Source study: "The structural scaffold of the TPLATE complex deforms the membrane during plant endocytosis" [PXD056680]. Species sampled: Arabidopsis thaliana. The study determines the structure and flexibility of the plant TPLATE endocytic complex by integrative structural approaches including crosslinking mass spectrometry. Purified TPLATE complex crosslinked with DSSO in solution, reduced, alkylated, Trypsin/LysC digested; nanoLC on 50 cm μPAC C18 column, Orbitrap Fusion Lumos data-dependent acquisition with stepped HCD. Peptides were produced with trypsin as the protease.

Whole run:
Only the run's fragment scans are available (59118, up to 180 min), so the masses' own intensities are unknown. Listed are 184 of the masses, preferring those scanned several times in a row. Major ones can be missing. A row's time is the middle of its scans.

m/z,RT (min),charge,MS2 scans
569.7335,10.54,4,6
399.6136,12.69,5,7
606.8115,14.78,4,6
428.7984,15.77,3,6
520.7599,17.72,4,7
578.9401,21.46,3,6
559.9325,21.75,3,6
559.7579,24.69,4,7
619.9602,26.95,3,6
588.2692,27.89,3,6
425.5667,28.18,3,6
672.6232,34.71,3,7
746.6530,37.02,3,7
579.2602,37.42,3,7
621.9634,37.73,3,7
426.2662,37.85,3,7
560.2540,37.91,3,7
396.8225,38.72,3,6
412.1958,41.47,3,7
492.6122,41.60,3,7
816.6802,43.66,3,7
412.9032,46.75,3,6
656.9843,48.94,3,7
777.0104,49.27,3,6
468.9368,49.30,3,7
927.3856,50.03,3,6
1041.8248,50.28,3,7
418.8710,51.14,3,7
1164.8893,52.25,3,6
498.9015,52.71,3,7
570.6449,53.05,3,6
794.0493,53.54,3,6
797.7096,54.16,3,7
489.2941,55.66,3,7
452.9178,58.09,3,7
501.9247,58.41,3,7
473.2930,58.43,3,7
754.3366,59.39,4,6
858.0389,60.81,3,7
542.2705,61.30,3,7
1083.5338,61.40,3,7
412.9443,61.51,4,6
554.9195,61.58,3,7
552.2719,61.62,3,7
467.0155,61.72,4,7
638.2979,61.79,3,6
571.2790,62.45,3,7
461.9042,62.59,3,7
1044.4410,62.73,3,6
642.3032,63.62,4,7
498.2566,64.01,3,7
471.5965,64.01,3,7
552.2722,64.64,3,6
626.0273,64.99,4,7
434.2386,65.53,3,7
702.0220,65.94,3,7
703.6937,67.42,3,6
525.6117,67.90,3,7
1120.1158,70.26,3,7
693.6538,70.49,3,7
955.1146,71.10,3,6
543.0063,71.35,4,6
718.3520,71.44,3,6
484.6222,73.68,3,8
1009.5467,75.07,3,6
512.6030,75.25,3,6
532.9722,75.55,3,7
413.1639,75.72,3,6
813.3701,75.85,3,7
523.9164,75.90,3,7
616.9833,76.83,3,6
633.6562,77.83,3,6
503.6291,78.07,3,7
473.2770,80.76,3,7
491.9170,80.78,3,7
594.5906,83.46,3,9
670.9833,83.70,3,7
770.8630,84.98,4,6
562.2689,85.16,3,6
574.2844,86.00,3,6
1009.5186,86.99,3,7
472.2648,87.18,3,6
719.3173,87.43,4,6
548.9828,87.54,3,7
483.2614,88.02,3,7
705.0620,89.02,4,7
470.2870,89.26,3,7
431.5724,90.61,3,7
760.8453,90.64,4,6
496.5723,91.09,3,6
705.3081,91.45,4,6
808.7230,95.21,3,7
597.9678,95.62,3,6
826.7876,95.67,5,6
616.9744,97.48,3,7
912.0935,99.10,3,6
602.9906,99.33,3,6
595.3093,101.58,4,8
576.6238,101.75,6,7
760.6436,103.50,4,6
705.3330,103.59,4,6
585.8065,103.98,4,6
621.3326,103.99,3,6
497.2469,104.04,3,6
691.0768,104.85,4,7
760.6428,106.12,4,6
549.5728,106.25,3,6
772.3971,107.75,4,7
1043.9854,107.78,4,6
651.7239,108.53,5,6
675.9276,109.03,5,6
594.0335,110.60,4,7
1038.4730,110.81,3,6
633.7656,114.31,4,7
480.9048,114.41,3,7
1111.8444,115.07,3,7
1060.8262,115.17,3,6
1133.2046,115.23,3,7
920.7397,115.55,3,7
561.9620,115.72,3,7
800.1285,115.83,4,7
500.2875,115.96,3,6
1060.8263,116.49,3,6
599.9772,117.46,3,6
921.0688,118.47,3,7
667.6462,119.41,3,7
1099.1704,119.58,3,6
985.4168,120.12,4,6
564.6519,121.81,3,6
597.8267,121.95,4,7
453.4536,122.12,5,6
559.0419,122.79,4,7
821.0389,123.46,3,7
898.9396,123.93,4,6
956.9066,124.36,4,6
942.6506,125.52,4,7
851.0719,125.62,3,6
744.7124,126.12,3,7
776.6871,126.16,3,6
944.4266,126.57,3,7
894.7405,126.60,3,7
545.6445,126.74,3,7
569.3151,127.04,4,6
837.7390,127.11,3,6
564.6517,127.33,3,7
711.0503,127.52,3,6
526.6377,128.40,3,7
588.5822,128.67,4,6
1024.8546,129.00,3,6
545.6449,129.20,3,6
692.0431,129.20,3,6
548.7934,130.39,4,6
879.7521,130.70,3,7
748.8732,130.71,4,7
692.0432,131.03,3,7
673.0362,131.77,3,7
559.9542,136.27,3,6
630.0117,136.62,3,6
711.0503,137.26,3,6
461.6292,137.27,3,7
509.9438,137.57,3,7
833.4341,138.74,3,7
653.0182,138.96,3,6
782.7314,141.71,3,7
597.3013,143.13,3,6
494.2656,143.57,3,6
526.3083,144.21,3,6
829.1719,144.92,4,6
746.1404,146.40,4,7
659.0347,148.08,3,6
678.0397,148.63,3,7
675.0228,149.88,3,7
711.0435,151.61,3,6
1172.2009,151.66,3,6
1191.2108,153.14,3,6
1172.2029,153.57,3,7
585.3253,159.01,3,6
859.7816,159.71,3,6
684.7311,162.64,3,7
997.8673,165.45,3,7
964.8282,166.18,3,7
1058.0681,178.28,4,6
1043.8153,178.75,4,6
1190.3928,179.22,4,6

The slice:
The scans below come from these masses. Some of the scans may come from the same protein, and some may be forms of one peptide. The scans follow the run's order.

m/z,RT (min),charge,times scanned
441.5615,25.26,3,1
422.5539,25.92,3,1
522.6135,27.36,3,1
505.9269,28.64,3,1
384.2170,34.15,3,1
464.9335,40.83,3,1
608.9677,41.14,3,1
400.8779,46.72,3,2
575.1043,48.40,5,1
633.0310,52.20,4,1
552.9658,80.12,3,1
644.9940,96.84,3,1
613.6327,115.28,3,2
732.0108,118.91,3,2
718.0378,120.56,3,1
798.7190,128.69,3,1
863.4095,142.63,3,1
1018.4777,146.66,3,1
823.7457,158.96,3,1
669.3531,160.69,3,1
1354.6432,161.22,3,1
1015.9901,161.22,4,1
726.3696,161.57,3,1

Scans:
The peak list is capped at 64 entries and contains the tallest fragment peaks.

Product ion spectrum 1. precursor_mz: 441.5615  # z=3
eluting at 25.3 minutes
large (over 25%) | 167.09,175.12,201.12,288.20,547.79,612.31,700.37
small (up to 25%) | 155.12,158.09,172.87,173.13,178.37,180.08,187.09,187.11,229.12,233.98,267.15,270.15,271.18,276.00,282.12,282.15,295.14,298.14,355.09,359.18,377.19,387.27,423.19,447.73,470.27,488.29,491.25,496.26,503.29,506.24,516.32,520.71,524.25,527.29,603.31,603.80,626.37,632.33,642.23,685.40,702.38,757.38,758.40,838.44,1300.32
Putative IDs: {"VELSH[Carbamidomethyl]PDAELR": "75%", "something unlisted": "25%"}
Protein: Ubiquitin C-terminal hydrolase 12 (UBP12, Q9FPT1), if the peptide is right
Peak labels:
- 700.37: y6
- 612.31: y10(2+)
- 175.12: y1
- 288.20: y2
- 201.12: a2
- 547.79: y9(2+)
- 229.12: b2
- 447.73: y7(2+)
- 488.29: y4
- 603.31: y5
- 491.25: y8(2+)
- 603.80: y10-NH3(2+)
- 470.27: y4-H2O
- 271.18: y2-NH3
- 282.12: SH[Carbamidomethyl] internal
- 158.09: y1-NH3
- 524.25: ELSH[Carbamidomethyl] internal

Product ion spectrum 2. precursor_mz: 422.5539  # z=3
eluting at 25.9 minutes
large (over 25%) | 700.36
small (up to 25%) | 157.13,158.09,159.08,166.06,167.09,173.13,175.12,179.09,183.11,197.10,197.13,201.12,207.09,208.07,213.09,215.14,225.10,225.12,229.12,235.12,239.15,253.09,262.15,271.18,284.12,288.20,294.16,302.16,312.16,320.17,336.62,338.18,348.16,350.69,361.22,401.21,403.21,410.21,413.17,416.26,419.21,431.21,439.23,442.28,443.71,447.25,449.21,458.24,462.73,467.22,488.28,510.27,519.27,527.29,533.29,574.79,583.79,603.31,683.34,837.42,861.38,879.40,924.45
Putative IDs: {"VELSHPDAELR": "99%"}
Protein: Ubiquitin C-terminal hydrolase 12 (UBP12, Q9FPT1)
Peak labels:
- 700.36: y6
- 488.28: y4
- 201.12: a2
- 288.20: y2
- 419.21: y7(2+)
- 225.10: SH internal
- 175.12: y1
- 574.79: y10-H2O(2+)
- 583.79: y10(2+)
- 229.12: b2
- 603.31: y5
- 519.27: y9(2+)
- 320.17: LSH-H2O internal
- 338.18: LSH internal
- 924.45: y8
- 350.69: y6(2+)
- 197.10: SH-CO internal
- 462.73: y8(2+)
- 837.42: y7
- 410.21: y7-H2O(2+)
- 467.22: ELSH internal
- 302.16: y5(2+)
- 271.18: y2-NH3
- 413.17: PDAE internal
- 207.09: SH-H2O internal
- 683.34: y6-NH3
- 235.12: HP internal
- 158.09: y1-NH3
- 510.27: y9-H2O(2+)
- 213.09: PD internal
- 284.12: PDA internal

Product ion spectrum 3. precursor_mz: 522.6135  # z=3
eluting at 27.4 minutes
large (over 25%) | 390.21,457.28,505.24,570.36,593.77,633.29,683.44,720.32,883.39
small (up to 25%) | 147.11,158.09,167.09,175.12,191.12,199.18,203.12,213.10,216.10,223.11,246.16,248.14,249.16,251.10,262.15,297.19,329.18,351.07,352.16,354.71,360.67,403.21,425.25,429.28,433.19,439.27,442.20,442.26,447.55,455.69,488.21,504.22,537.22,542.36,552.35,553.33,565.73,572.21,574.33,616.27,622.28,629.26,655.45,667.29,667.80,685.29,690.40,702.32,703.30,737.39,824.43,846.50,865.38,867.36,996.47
Putative IDs: {"KGSAILIYSQDQSR": "99%"}
Protein: DEAD-box ATP-dependent RNA helicase 53, mitochondrial (RH53, Q9LUW5)
Peak labels:
- 720.32: y6
- 570.36: b6
- 683.44: b7
- 883.39: y7
- 505.24: y4
- 633.29: y5
- 457.28: b5
- 390.21: y3
- 175.12: y1
- 846.50: b8
- 865.38: y7-H2O
- 616.27: y5-NH3
- 542.36: a6
- 442.20: y7(2+)
- 655.45: a7
- 262.15: y2
- 360.67: y6(2+)
- 216.10: SQ internal
- 996.47: y8
- 223.11: YS-CO internal
- 703.30: y6-NH3
- 429.28: a5
- 329.18: GSAI internal
- 552.35: b6-H2O
- 251.10: YS internal
- 439.27: b5-H2O
- 702.32: y6-H2O
- 488.21: y4-NH3
- 433.19: y7-H2O(2+)
- 352.16: y6-NH3(2+)
- 158.09: y1-NH3
- 553.33: b6-NH3

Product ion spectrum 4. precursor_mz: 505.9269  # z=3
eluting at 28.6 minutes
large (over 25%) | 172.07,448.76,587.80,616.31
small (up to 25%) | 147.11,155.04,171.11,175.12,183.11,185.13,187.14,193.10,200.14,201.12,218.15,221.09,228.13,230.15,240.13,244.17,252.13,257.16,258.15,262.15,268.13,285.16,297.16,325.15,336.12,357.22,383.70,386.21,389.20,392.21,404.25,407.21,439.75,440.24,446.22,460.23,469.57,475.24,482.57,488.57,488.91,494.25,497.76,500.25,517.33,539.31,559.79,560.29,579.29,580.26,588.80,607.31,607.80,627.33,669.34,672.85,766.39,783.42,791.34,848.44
Putative IDs: {"GNLGYDLPGSRPNR": "99%"}
Protein: Periodic tryptophan protein 2 (PWP2, Q8VYZ5)
Peak labels:
- 616.31: y11(2+)
- 448.76: y8(2+)
- 587.80: y10(2+)
- 172.07: b2
- 672.85: y12(2+)
- 392.21: y7(2+)
- 766.39: y7-NH3
- 325.15: b4-NH3
- 383.70: y7-NH3(2+)
- 175.12: y1
- 155.04: b2-NH3
- 336.12: GYD internal
- 440.24: y8-NH3(2+)
- 783.42: y7
- 285.16: b3
- 607.31: y11-H2O(2+)
- 257.16: a3
- 500.25: prec-NH3(3+)
- 386.21: y3
- 268.13: b3-NH3
- 669.34: y6-NH3
- 200.14: NL-CO internal
- 607.80: y11-NH3(2+)
- 193.10: GY-CO internal
- 221.09: GY internal
- 439.75: y8-H2O(2+)
- 171.11: LG internal
- 497.76: y9-NH3(2+)
- 579.29: y10-NH3(2+)
- 228.13: NL internal

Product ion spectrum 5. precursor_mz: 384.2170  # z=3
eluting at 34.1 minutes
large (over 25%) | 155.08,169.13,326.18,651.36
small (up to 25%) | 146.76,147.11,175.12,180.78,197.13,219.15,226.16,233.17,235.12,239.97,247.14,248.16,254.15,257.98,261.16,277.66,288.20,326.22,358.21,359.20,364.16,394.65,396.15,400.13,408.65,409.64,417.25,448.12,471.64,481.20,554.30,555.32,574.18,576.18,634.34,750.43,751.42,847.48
Putative IDs: {"VFGPVPHELR": "99%"}
Protein: Large ribosomal subunit protein uL14mz (HLP, Q93Z17)
Peak labels:
- 651.36: y5
- 155.08: GP internal
- 326.18: y5(2+)
- 169.13: PV-CO internal
- 219.15: a2
- 288.20: y2
- 175.12: y1
- 277.66: y4(2+)
- 235.12: PH internal
- 554.30: y4
- 634.34: y5-NH3
- 417.25: y3
- 254.15: GPV internal
- 197.13: PV internal
- 847.48: y7
- 750.43: y6
- 247.14: b2
- 364.16: PHE internal

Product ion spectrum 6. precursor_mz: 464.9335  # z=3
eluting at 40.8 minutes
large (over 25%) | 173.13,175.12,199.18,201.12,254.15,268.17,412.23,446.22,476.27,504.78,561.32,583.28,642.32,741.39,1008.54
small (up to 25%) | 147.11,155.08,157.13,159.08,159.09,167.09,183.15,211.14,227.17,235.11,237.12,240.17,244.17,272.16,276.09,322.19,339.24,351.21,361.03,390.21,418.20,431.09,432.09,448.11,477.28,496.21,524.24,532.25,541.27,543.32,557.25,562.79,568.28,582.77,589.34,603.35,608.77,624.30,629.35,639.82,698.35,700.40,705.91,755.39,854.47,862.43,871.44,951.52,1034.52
Putative IDs: {"ASIIGPLVTEH[Carbamidomethyl]AK": "75%", "something unlisted": "25%"}
Protein: DEAD-box ATP-dependent RNA helicase 53, mitochondrial (RH53, Q9LUW5), if the peptide is right
Peak labels:
- 642.32: y5
- 504.78: y9(2+)
- 741.39: y6
- 476.27: y8(2+)
- 199.18: II-CO internal
- 1008.54: y9
- 254.15: b3-H2O
- 561.32: y10(2+)
- 201.12: y2-NH3
- 412.23: y3
- 268.17: IGP internal
- 155.08: GP internal
- 854.47: y7
- 159.08: b2
- 211.14: PL internal
- 541.27: y4
- 951.52: y8
- 244.17: a3
- 183.15: PL-CO internal
- 624.30: y5-H2O
- 147.11: y1
- 227.17: II internal
- 496.21: TEH[Carbamidomethyl]A internal
- 524.24: y4-NH3

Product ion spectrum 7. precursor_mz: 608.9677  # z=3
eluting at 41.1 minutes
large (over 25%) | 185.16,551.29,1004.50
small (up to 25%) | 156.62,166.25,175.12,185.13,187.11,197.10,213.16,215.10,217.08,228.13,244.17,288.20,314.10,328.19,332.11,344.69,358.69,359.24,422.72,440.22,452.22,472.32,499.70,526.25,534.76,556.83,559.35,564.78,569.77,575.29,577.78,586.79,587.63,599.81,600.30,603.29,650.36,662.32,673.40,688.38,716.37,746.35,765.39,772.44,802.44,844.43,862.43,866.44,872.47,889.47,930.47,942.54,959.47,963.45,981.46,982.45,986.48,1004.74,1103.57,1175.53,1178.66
Putative IDs: {"GRPEYLQDTDVVYNR": "99%"}
Protein: Ubiquitin C-terminal hydrolase 12 (UBP12, Q9FPT1)
Peak labels:
- 551.29: y4
- 603.29: b5
- 716.37: b6
- 765.39: y6
- 452.22: y3
- 650.36: y5
- 175.12: y1
- 981.46: y8
- 844.43: b7
- 866.44: y7
- 1175.53: b10
- 440.22: b4
- 959.47: b8
- 688.38: a6
- 422.72: b7(2+)
- 963.45: y8-H2O
- 197.10: b2-NH3
- 314.10: DTD-H2O internal
- 332.11: DTD internal
- 358.69: b6(2+)
- 575.29: a5

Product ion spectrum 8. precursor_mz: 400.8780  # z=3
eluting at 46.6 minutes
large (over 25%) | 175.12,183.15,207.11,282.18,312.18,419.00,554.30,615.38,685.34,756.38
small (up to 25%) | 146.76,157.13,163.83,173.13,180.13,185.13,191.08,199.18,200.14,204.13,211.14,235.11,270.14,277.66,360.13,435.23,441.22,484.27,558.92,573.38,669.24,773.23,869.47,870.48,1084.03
Putative IDs: {"YAPIAMLEHR": "99%"}
Protein: At5g55210 (MCO15.16, Q9FLP2)
Peak labels:
- 756.38: y6
- 183.15: PI-CO internal
- 207.11: a2
- 175.12: y1
- 312.18: y2
- 685.34: y5
- 554.30: y4
- 282.18: API internal
- 211.14: PI internal
- 157.13: IA-CO internal
- 869.47: y7
- 441.22: y3
- 235.11: b2
- 185.13: IA internal
- 435.23: y7(2+)
- 277.66: y4(2+)

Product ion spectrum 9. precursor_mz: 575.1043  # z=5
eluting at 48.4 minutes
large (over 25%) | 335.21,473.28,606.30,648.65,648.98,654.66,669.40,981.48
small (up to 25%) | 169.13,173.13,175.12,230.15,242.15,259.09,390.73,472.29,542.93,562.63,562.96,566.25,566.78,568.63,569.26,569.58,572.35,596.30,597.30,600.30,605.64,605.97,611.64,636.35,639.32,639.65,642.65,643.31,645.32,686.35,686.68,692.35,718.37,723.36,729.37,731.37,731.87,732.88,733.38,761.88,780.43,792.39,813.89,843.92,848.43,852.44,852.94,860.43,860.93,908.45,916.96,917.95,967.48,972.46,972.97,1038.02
Putative IDs: {"QNHTYRPNRPLTPQEELQPVGQIR": "90%"}
Protein: Ubiquitin C-terminal hydrolase 12 (UBP12, Q9FPT1)
Peak labels:
- 669.40: y6
- 473.28: y4
- 981.48: b16(2+)
- 654.66: b16(3+)
- 335.21: y6(2+)
- 572.35: y5
- 972.97: b16-NH3(2+)
- 692.35: b17(3+)
- 611.64: b15(3+)
- 568.63: b14(3+)
- 908.45: b15-NH3(2+)
- 916.96: b15(2+)
- 1038.02: b17(2+)
- 780.43: y7-NH3
- 175.12: y1
- 731.87: b12-NH3(2+)+i
- 852.94: b14(2+)+i
- 843.92: b14-NH3(2+)
- 731.37: b12-NH3(2+)
- 242.15: LQ internal
- 852.44: b14(2+)
- 259.09: EE internal

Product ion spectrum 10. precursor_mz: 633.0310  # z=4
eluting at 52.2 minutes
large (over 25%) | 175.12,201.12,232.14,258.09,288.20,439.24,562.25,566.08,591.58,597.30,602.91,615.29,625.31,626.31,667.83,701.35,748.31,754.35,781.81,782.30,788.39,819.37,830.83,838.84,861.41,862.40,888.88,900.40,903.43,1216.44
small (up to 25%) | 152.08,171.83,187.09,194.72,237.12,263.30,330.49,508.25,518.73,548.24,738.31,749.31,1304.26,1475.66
Putative IDs: {"RQPGWEVNSC[Carbamidomethyl]GYHGDDGYLYR": "90%"}
Protein: Ran-binding protein M homolog (RANBPM, F4HYD7)
Peak labels:
- 838.84: y14(2+)
- 754.35: b6
- 781.81: y13(2+)
- 175.12: y1
- 439.24: b4
- 625.31: b5
- 597.30: y4-NH3
- 738.31: y12(2+)
- 548.24: y9(2+)

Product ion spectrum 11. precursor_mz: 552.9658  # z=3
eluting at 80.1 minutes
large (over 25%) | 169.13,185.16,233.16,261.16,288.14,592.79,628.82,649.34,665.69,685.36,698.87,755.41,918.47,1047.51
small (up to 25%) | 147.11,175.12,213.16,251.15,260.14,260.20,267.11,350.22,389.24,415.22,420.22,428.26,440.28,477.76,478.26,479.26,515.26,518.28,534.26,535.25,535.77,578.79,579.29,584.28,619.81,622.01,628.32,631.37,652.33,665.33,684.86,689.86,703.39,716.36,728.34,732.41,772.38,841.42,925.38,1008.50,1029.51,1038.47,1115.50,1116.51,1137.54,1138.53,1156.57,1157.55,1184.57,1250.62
Putative IDs: {"FLVIHEGETLEEIK": "99%"}
Protein: Ubiquitin C-terminal hydrolase 12 (UBP12, Q9FPT1) (or a close relative)
Peak labels:
- 592.79: y10(2+)
- 233.16: a2
- 698.87: y12(2+)
- 1047.51: y9
- 755.41: y13(2+)
- 918.47: y8
- 261.16: b2
- 649.34: y11(2+)
- 185.16: LV-CO internal
- 260.20: y2
- 350.22: VIH internal
- 1184.57: y10
- 213.16: LV internal
- 147.11: y1
- 732.41: y6
- 518.28: y4
- 251.15: IH internal
- 267.11: HE internal
- 479.26: VIHE internal
- 389.24: y3
- 1029.51: y9-H2O
- 631.37: y5
- 689.86: y12-H2O(2+)
- 515.26: y9-H2O(2+)
- 584.28: y10-NH3(2+)

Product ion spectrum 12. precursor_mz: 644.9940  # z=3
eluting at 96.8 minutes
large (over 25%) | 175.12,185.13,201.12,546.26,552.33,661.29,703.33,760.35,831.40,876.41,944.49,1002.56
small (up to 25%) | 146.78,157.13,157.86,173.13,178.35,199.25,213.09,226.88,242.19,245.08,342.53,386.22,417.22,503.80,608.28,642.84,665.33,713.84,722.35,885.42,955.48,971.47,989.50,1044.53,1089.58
Putative IDs: {"LASSPDGTFLLAVDEQNR": "99%"}
Protein: Periodic tryptophan protein 2 (PWP2, Q8VYZ5)
Peak labels:
- 661.29: y5
- 831.40: y7
- 760.35: y6
- 876.41: b9
- 175.12: y1
- 944.49: y8
- 546.26: y4
- 185.13: b2
- 417.22: y3
- 989.50: b10
- 245.08: DE internal
- 157.13: a2
- 213.09: PD internal

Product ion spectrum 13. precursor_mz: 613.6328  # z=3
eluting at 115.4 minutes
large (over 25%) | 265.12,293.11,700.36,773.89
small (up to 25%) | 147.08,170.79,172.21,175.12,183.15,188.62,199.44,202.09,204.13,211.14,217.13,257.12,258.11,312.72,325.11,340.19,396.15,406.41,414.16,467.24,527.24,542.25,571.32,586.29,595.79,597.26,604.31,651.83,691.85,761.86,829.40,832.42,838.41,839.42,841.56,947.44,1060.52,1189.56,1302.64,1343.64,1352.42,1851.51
Putative IDs: {"YEFPLELDLDREDGK": "99%"}
Protein: Ubiquitin C-terminal hydrolase 12 (UBP12, Q9FPT1)
Peak labels:
- 700.36: y12(2+)
- 265.12: a2
- 293.11: b2
- 773.89: y13(2+)
- 183.15: PL-CO internal
- 1189.56: y10
- 204.13: y2
- 651.83: y11(2+)
- 604.31: y5
- 947.44: y8
- 340.19: PLE internal
- 1302.64: y11
- 1060.52: y9
- 586.29: y5-H2O
- 838.41: y14(2+)
- 211.14: PL internal
- 832.42: y7
- 691.85: y12-NH3(2+)
- 829.40: y14-H2O(2+)

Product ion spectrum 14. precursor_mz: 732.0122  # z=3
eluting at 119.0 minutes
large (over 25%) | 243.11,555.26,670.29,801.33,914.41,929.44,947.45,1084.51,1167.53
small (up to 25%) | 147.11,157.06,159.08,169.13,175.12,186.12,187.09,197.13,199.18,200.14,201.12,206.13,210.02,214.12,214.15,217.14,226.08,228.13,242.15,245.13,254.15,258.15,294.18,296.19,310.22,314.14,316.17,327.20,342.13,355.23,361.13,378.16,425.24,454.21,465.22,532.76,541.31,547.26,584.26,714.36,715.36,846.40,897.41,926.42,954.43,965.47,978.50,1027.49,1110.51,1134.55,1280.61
Putative IDs: {"NVKPDEYTYGLLMDTC[Carbamidomethyl]FK": "99%"}
Protein: Pentatricopeptide repeat-containing protein At3g49240, mitochondrial (EMB1796, Q9M3A8)
Peak labels:
- 801.33: y6
- 914.41: y7
- 670.29: y5
- 1167.53: b10
- 929.44: b8-H2O
- 555.26: y4
- 1084.51: y9
- 947.45: b8
- 454.21: y3
- 186.12: a2
- 846.40: b7
- 1280.61: b11
- 294.18: y2
- 1110.51: b9
- 147.11: y1
- 1027.49: y8
- 214.12: b2
- 584.26: b10(2+)
- 342.13: PDE internal
- 465.22: b8-H2O(2+)
- 217.14: LM-CO internal
- 245.13: LM internal

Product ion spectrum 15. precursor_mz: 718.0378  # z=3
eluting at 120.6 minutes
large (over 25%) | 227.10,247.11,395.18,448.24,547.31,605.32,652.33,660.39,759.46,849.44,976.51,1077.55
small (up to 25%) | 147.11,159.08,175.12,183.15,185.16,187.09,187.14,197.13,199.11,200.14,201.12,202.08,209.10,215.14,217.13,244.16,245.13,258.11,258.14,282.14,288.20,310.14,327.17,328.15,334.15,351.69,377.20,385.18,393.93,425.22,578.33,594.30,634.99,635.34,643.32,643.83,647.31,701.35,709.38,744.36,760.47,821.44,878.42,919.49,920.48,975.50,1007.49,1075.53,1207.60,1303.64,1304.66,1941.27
Putative IDs: {"WAHPIPFPETGC[Carbamidomethyl]VLVATEK": "99%"}
Protein: F14M2.10 protein (F14M2.10, Q9LQ30)
Peak labels:
- 849.44: b7
- 660.39: y6
- 976.51: y9
- 448.24: y4
- 395.18: b3
- 605.32: b5
- 1077.55: y10
- 547.31: y5
- 227.10: PE internal
- 652.33: y12(2+)
- 759.46: y7
- 377.20: y3
- 1303.64: y12
- 217.13: PF-CO internal
- 147.11: y1
- 245.13: PF internal
- 919.49: y8
- 1075.53: b9
- 328.15: PET internal
- 821.44: a7
- 643.83: y12-NH3(2+)
- 199.11: PE-CO internal
- 643.32: y12-H2O(2+)
- 425.22: b7(2+)
- 310.14: PET-H2O internal
- 351.69: b6(2+)
- 258.14: y2-H2O
- 159.08: TG internal
- 209.10: AH internal

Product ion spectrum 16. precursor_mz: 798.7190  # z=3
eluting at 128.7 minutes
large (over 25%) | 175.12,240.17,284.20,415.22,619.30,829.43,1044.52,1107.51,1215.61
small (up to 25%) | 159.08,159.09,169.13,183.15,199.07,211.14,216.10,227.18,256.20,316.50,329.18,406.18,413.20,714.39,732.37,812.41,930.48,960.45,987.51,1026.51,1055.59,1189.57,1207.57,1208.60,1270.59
Putative IDs: {"ESAPSLDTIC[Carbamidomethyl]LYGGTPIGQQMR": "90%"}
Protein: DEAD-box ATP-dependent RNA helicase 53, mitochondrial (RH53, Q9LUW5) (or a close relative)
Peak labels:
- 829.43: y7
- 619.30: y5
- 1044.52: y10
- 415.22: y7(2+)
- 175.12: y1
- 1207.57: y11
- 216.10: GGT internal
- 1189.57: y11-H2O
- 413.20: PSLD internal
- 183.15: PI-CO internal
- 1026.51: y10-H2O
- 987.51: y9
- 930.48: y8
- 159.08: SA internal
- 199.07: b2-H2O
- 812.41: y7-NH3
- 211.14: PI internal
- 732.37: y6

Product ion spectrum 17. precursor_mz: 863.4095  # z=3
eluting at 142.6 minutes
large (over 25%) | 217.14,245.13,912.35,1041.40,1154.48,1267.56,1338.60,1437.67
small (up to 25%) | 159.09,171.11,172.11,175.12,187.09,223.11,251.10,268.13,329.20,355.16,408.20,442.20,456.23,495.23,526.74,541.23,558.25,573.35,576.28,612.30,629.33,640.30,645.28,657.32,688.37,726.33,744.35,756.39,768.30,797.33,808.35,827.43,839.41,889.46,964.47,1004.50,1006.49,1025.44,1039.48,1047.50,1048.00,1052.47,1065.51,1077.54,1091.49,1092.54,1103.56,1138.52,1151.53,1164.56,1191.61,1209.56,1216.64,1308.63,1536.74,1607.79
Putative IDs: no confident match

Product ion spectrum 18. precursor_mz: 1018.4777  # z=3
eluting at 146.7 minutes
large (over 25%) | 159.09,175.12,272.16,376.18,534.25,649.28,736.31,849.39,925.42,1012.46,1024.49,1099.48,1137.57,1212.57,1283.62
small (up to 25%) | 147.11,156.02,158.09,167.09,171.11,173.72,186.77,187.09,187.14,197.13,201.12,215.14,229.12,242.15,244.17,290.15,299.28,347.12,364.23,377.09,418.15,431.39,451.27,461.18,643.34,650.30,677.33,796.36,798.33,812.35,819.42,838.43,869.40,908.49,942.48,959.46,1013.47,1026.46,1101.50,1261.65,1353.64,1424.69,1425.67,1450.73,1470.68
Putative IDs: {"LIHSTDEEVLTDAC[Carbamidomethyl]WALSYLSDGTNDK": "99%"}
Protein: Importin subunit alpha-2 (IMPA2, F4JL11)
Peak labels:
- 1024.49: b9
- 159.09: immonium W
- 1099.48: y10
- 736.31: y7
- 1012.46: y9
- 1212.57: y11
- 534.25: y5
- 849.39: y8
- 925.42: b8
- 1137.57: b10
- 272.16: ALS internal
- 649.28: y6
- 1283.62: y12
- 376.18: y3
- 197.13: LT-H2O internal
- 201.12: LS internal
- 1424.69: b13
- 1470.68: y26(2+)
- 187.14: LT-CO internal
- 1353.64: b12
- 347.12: C[Carbamidomethyl]W internal
- 418.15: AC[Carbamidomethyl]W internal
- 677.33: b12(2+)
- 147.11: y1
- 364.23: b3
- 451.27: b4
- 215.14: LT internal

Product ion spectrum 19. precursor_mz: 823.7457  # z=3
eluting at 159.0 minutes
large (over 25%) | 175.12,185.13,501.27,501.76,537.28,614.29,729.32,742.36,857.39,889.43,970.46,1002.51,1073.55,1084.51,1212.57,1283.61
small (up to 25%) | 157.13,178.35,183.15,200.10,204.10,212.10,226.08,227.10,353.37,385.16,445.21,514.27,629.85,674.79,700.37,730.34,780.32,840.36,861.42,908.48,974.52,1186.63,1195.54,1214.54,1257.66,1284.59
Putative IDs: {"LRDEPMFLALAQNIQDYFER": "99%"}
Protein: Eukaryotic translation initiation factor 3 subunit C (TIF3C1, O49160)
Peak labels:
- 1073.55: b9
- 889.43: b7
- 857.39: y6
- 1084.51: y8
- 537.28: b9(2+)
- 614.29: y4
- 1283.61: y10
- 1002.51: b8
- 970.46: y7
- 501.76: b8(2+)
- 1212.57: y9
- 742.36: b6
- 175.12: y1
- 729.32: y5
- 185.13: LA internal
- 1186.63: b10
- 1195.54: y9-NH3
- 445.21: b7(2+)
- 1257.66: b11
- 840.36: y6-NH3
- 200.10: AQ internal
- 514.27: b4
- 157.13: LA-CO internal
- 227.10: EP internal

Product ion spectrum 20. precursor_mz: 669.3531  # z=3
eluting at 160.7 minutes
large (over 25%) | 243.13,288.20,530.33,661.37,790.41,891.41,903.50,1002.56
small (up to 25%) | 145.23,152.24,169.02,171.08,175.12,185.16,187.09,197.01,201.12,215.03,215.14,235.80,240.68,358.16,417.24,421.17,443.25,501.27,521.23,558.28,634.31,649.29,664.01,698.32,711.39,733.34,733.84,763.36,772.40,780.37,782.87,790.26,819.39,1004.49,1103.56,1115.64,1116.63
Putative IDs: {"LEDLYEQIVLEMIELR": "99%"}
Protein: Suppressor of mec-8 and unc-52 protein homolog 1 (SMU1, Q8W117)
Peak labels:
- 903.50: y7
- 790.41: y6
- 661.37: y5
- 1002.56: y8
- 891.41: b7
- 530.33: y4
- 243.13: b2
- 288.20: y2
- 1004.49: b8
- 215.14: a2
- 417.24: y3
- 358.16: b3
- 175.12: y1
- 634.31: b5
- 763.36: b6
- 1103.56: b9
- 421.17: YEQ internal
- 772.40: y6-H2O
- 1115.64: y9
- 521.23: EDLY internal
- 443.25: y7-H2O(2+)

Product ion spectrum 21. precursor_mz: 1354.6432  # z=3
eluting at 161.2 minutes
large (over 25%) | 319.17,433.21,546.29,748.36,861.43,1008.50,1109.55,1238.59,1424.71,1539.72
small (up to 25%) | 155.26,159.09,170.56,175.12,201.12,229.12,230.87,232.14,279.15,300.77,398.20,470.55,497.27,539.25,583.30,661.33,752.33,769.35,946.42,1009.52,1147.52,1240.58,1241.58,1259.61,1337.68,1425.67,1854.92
Putative IDs: {"ENSLNQTFQTLQSEC[Carbamidomethyl]QVSLNTVDSVETFISDINSGR selected as M+1": "85%", "something unlisted": "15%"}
Protein: Suppressor of mec-8 and unc-52 protein homolog 1 (SMU1, Q8W117)
Peak labels:
- 748.36: y7
- 1238.59: y11
- 861.43: y8
- 1539.72: y14
- 1109.55: y10
- 546.29: y5
- 433.21: y4
- 1008.50: y9
- 1424.71: y13
- 319.17: y3
- 661.33: y6
- 175.12: y1
- 1259.61: b11-NH3
- 769.35: b7-H2O
- 1337.68: y12
- 232.14: y2
- 229.12: VE internal
- 201.12: SL internal

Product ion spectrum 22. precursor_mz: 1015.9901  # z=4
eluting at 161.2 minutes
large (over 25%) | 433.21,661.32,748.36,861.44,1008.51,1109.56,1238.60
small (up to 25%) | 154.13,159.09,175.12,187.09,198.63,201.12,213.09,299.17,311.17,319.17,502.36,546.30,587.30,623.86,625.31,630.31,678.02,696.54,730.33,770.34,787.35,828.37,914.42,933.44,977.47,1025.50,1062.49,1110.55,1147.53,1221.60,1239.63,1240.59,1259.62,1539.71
Putative IDs: {"ENSLNQTFQTLQSEC[Carbamidomethyl]QVSLNTVDSVETFISDINSGR": "90%"}
Protein: Suppressor of mec-8 and unc-52 protein homolog 1 (SMU1, Q8W117)
Peak labels:
- 748.36: y7
- 861.44: y8
- 661.32: y6
- 1238.60: y11
- 1008.51: y9
- 433.21: y4
- 1109.56: y10
- 546.30: y5
- 201.12: SL internal
- 1539.71: y14
- 175.12: y1
- 787.35: b7
- 770.34: b7-NH3
- 1062.49: b9
- 319.17: y3
- 933.44: y33(4+)
- 730.33: y7-H2O

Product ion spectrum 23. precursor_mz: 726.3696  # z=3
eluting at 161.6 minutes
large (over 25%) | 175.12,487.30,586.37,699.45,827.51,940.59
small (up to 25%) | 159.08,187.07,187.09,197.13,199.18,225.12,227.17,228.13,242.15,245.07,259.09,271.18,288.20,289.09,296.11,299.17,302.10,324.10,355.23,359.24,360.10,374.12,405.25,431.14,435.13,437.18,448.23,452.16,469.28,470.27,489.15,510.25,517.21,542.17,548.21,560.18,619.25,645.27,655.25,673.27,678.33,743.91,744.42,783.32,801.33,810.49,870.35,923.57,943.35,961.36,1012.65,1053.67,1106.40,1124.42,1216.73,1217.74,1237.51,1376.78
Putative IDs: {"ADDEELQC[Carbamidomethyl]YLLQLVQALR": "99%"}
Protein: Phosphatidylinositol 3-kinase VPS34 (VPS34, P42339)
Peak labels:
- 827.51: y7
- 586.37: y5
- 699.45: y6
- 487.30: y4
- 940.59: y8
- 175.12: y1
- 242.15: LQ internal
- 359.24: y3
- 961.36: b8
- 673.27: b6
- 1237.51: b10
- 1124.42: b9
- 560.18: b5
- 810.49: y7-NH3
- 1053.67: y9
- 302.10: b3
- 288.20: y2
- 374.12: DEE internal
- 187.07: b2
- 245.07: DE internal
- 489.15: DDEE internal
- 470.27: y4-NH3
- 324.10: C[Carbamidomethyl]Y internal
- 431.14: b4
- 801.33: b7
- 923.57: y8-NH3
- 437.18: C[Carbamidomethyl]YL internal
- 1106.40: b9-H2O
- 259.09: EE internal
- 542.17: b5-H2O
- 655.25: b6-H2O
- 783.32: b7-H2O
- 228.13: VQ internal
- 296.11: C[Carbamidomethyl]Y-CO internal
- 1376.78: y11
- 355.23: LLQ internal
- 1217.74: y10+i
- 452.16: QC[Carbamidomethyl]Y internal
- 1216.73: y10
- 199.18: LL-CO internal
- 159.08: a2
- 271.18: y2-NH3
- 645.27: a6
- 227.17: LL internal
- 943.35: b8-H2O
- 360.10: DDE internal
- 299.17: VQA internal
- 289.09: QC[Carbamidomethyl] internal
- 469.28: QLVQ internal

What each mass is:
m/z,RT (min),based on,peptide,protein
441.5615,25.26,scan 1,VELSH[Carbamidomethyl]PDAELR (uncertain),"UBP12, if the peptide is right"
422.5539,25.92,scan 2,VELSHPDAELR,UBP12
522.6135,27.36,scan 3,KGSAILIYSQDQSR,RH53
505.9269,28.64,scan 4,GNLGYDLPGSRPNR,PWP2
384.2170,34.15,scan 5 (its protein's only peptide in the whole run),VFGPVPHELR,HLP (rests on one peptide)
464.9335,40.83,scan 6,ASIIGPLVTEH[Carbamidomethyl]AK (uncertain),"RH53, if the peptide is right"
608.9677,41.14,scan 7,GRPEYLQDTDVVYNR,UBP12
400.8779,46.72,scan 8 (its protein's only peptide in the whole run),YAPIAMLEHR,MCO15.16 (rests on one peptide)
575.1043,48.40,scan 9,QNHTYRPNRPLTPQEELQPVGQIR,UBP12
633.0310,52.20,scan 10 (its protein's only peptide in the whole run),RQPGWEVNSC[Carbamidomethyl]GYHGDDGYLYR,RANBPM (rests on one peptide)
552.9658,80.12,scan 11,FLVIHEGETLEEIK,UBP12 (or a close relative)
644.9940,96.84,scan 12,LASSPDGTFLLAVDEQNR,PWP2
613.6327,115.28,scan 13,YEFPLELDLDREDGK,UBP12
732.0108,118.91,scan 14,NVKPDEYTYGLLMDTC[Carbamidomethyl]FK,EMB1796
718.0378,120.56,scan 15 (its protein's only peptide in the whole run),WAHPIPFPETGC[Carbamidomethyl]VLVATEK,F14M2.10 (rests on one peptide)
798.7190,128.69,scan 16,ESAPSLDTIC[Carbamidomethyl]LYGGTPIGQQMR,RH53 (or a close relative)
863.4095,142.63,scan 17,unlabelled,-
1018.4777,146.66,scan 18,LIHSTDEEVLTDAC[Carbamidomethyl]WALSYLSDGTNDK,IMPA2
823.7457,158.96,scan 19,LRDEPMFLALAQNIQDYFER,TIF3C1
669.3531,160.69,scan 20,LEDLYEQIVLEMIELR,SMU1
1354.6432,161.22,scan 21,ENSLNQTFQTLQSEC[Carbamidomethyl]QVSLNTVDSVETFISDINSGR selected as M+1,SMU1
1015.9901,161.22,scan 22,ENSLNQTFQTLQSEC[Carbamidomethyl]QVSLNTVDSVETFISDINSGR,SMU1
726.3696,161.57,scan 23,ADDEELQC[Carbamidomethyl]YLLQLVQALR,VPS34

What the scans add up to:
- Scans 2, 7, 9, 11 and 13: 5 peptides of Ubiquitin C-terminal hydrolase 12 (UBP12, Q9FPT1). These scans cover residues 411-425, 634-657, 939-949, 1020-1033 and 1058-1072 of its 1116 residues. 1 of the peptides could also come from a close relative. Scan 1 may belong here too.
- Scans 3 and 16: 2 peptides of DEAD-box ATP-dependent RNA helicase 53, mitochondrial (RH53, Q9LUW5). These scans cover residues 200-221 and 445-458 of its 616 residues. 1 of the peptides could also come from a close relative. Scan 6 may belong here too.
- Scans 4 and 12: 2 peptides of Periodic tryptophan protein 2 (PWP2, Q8VYZ5). These scans cover residues 58-75 and 705-718 of its 900 residues.
- Scans 20, 21 and 22: 2 peptides of Suppressor of mec-8 and unc-52 protein homolog 1 (SMU1, Q8W117). These scans cover residues 20-55 and 73-88 of its 511 residues.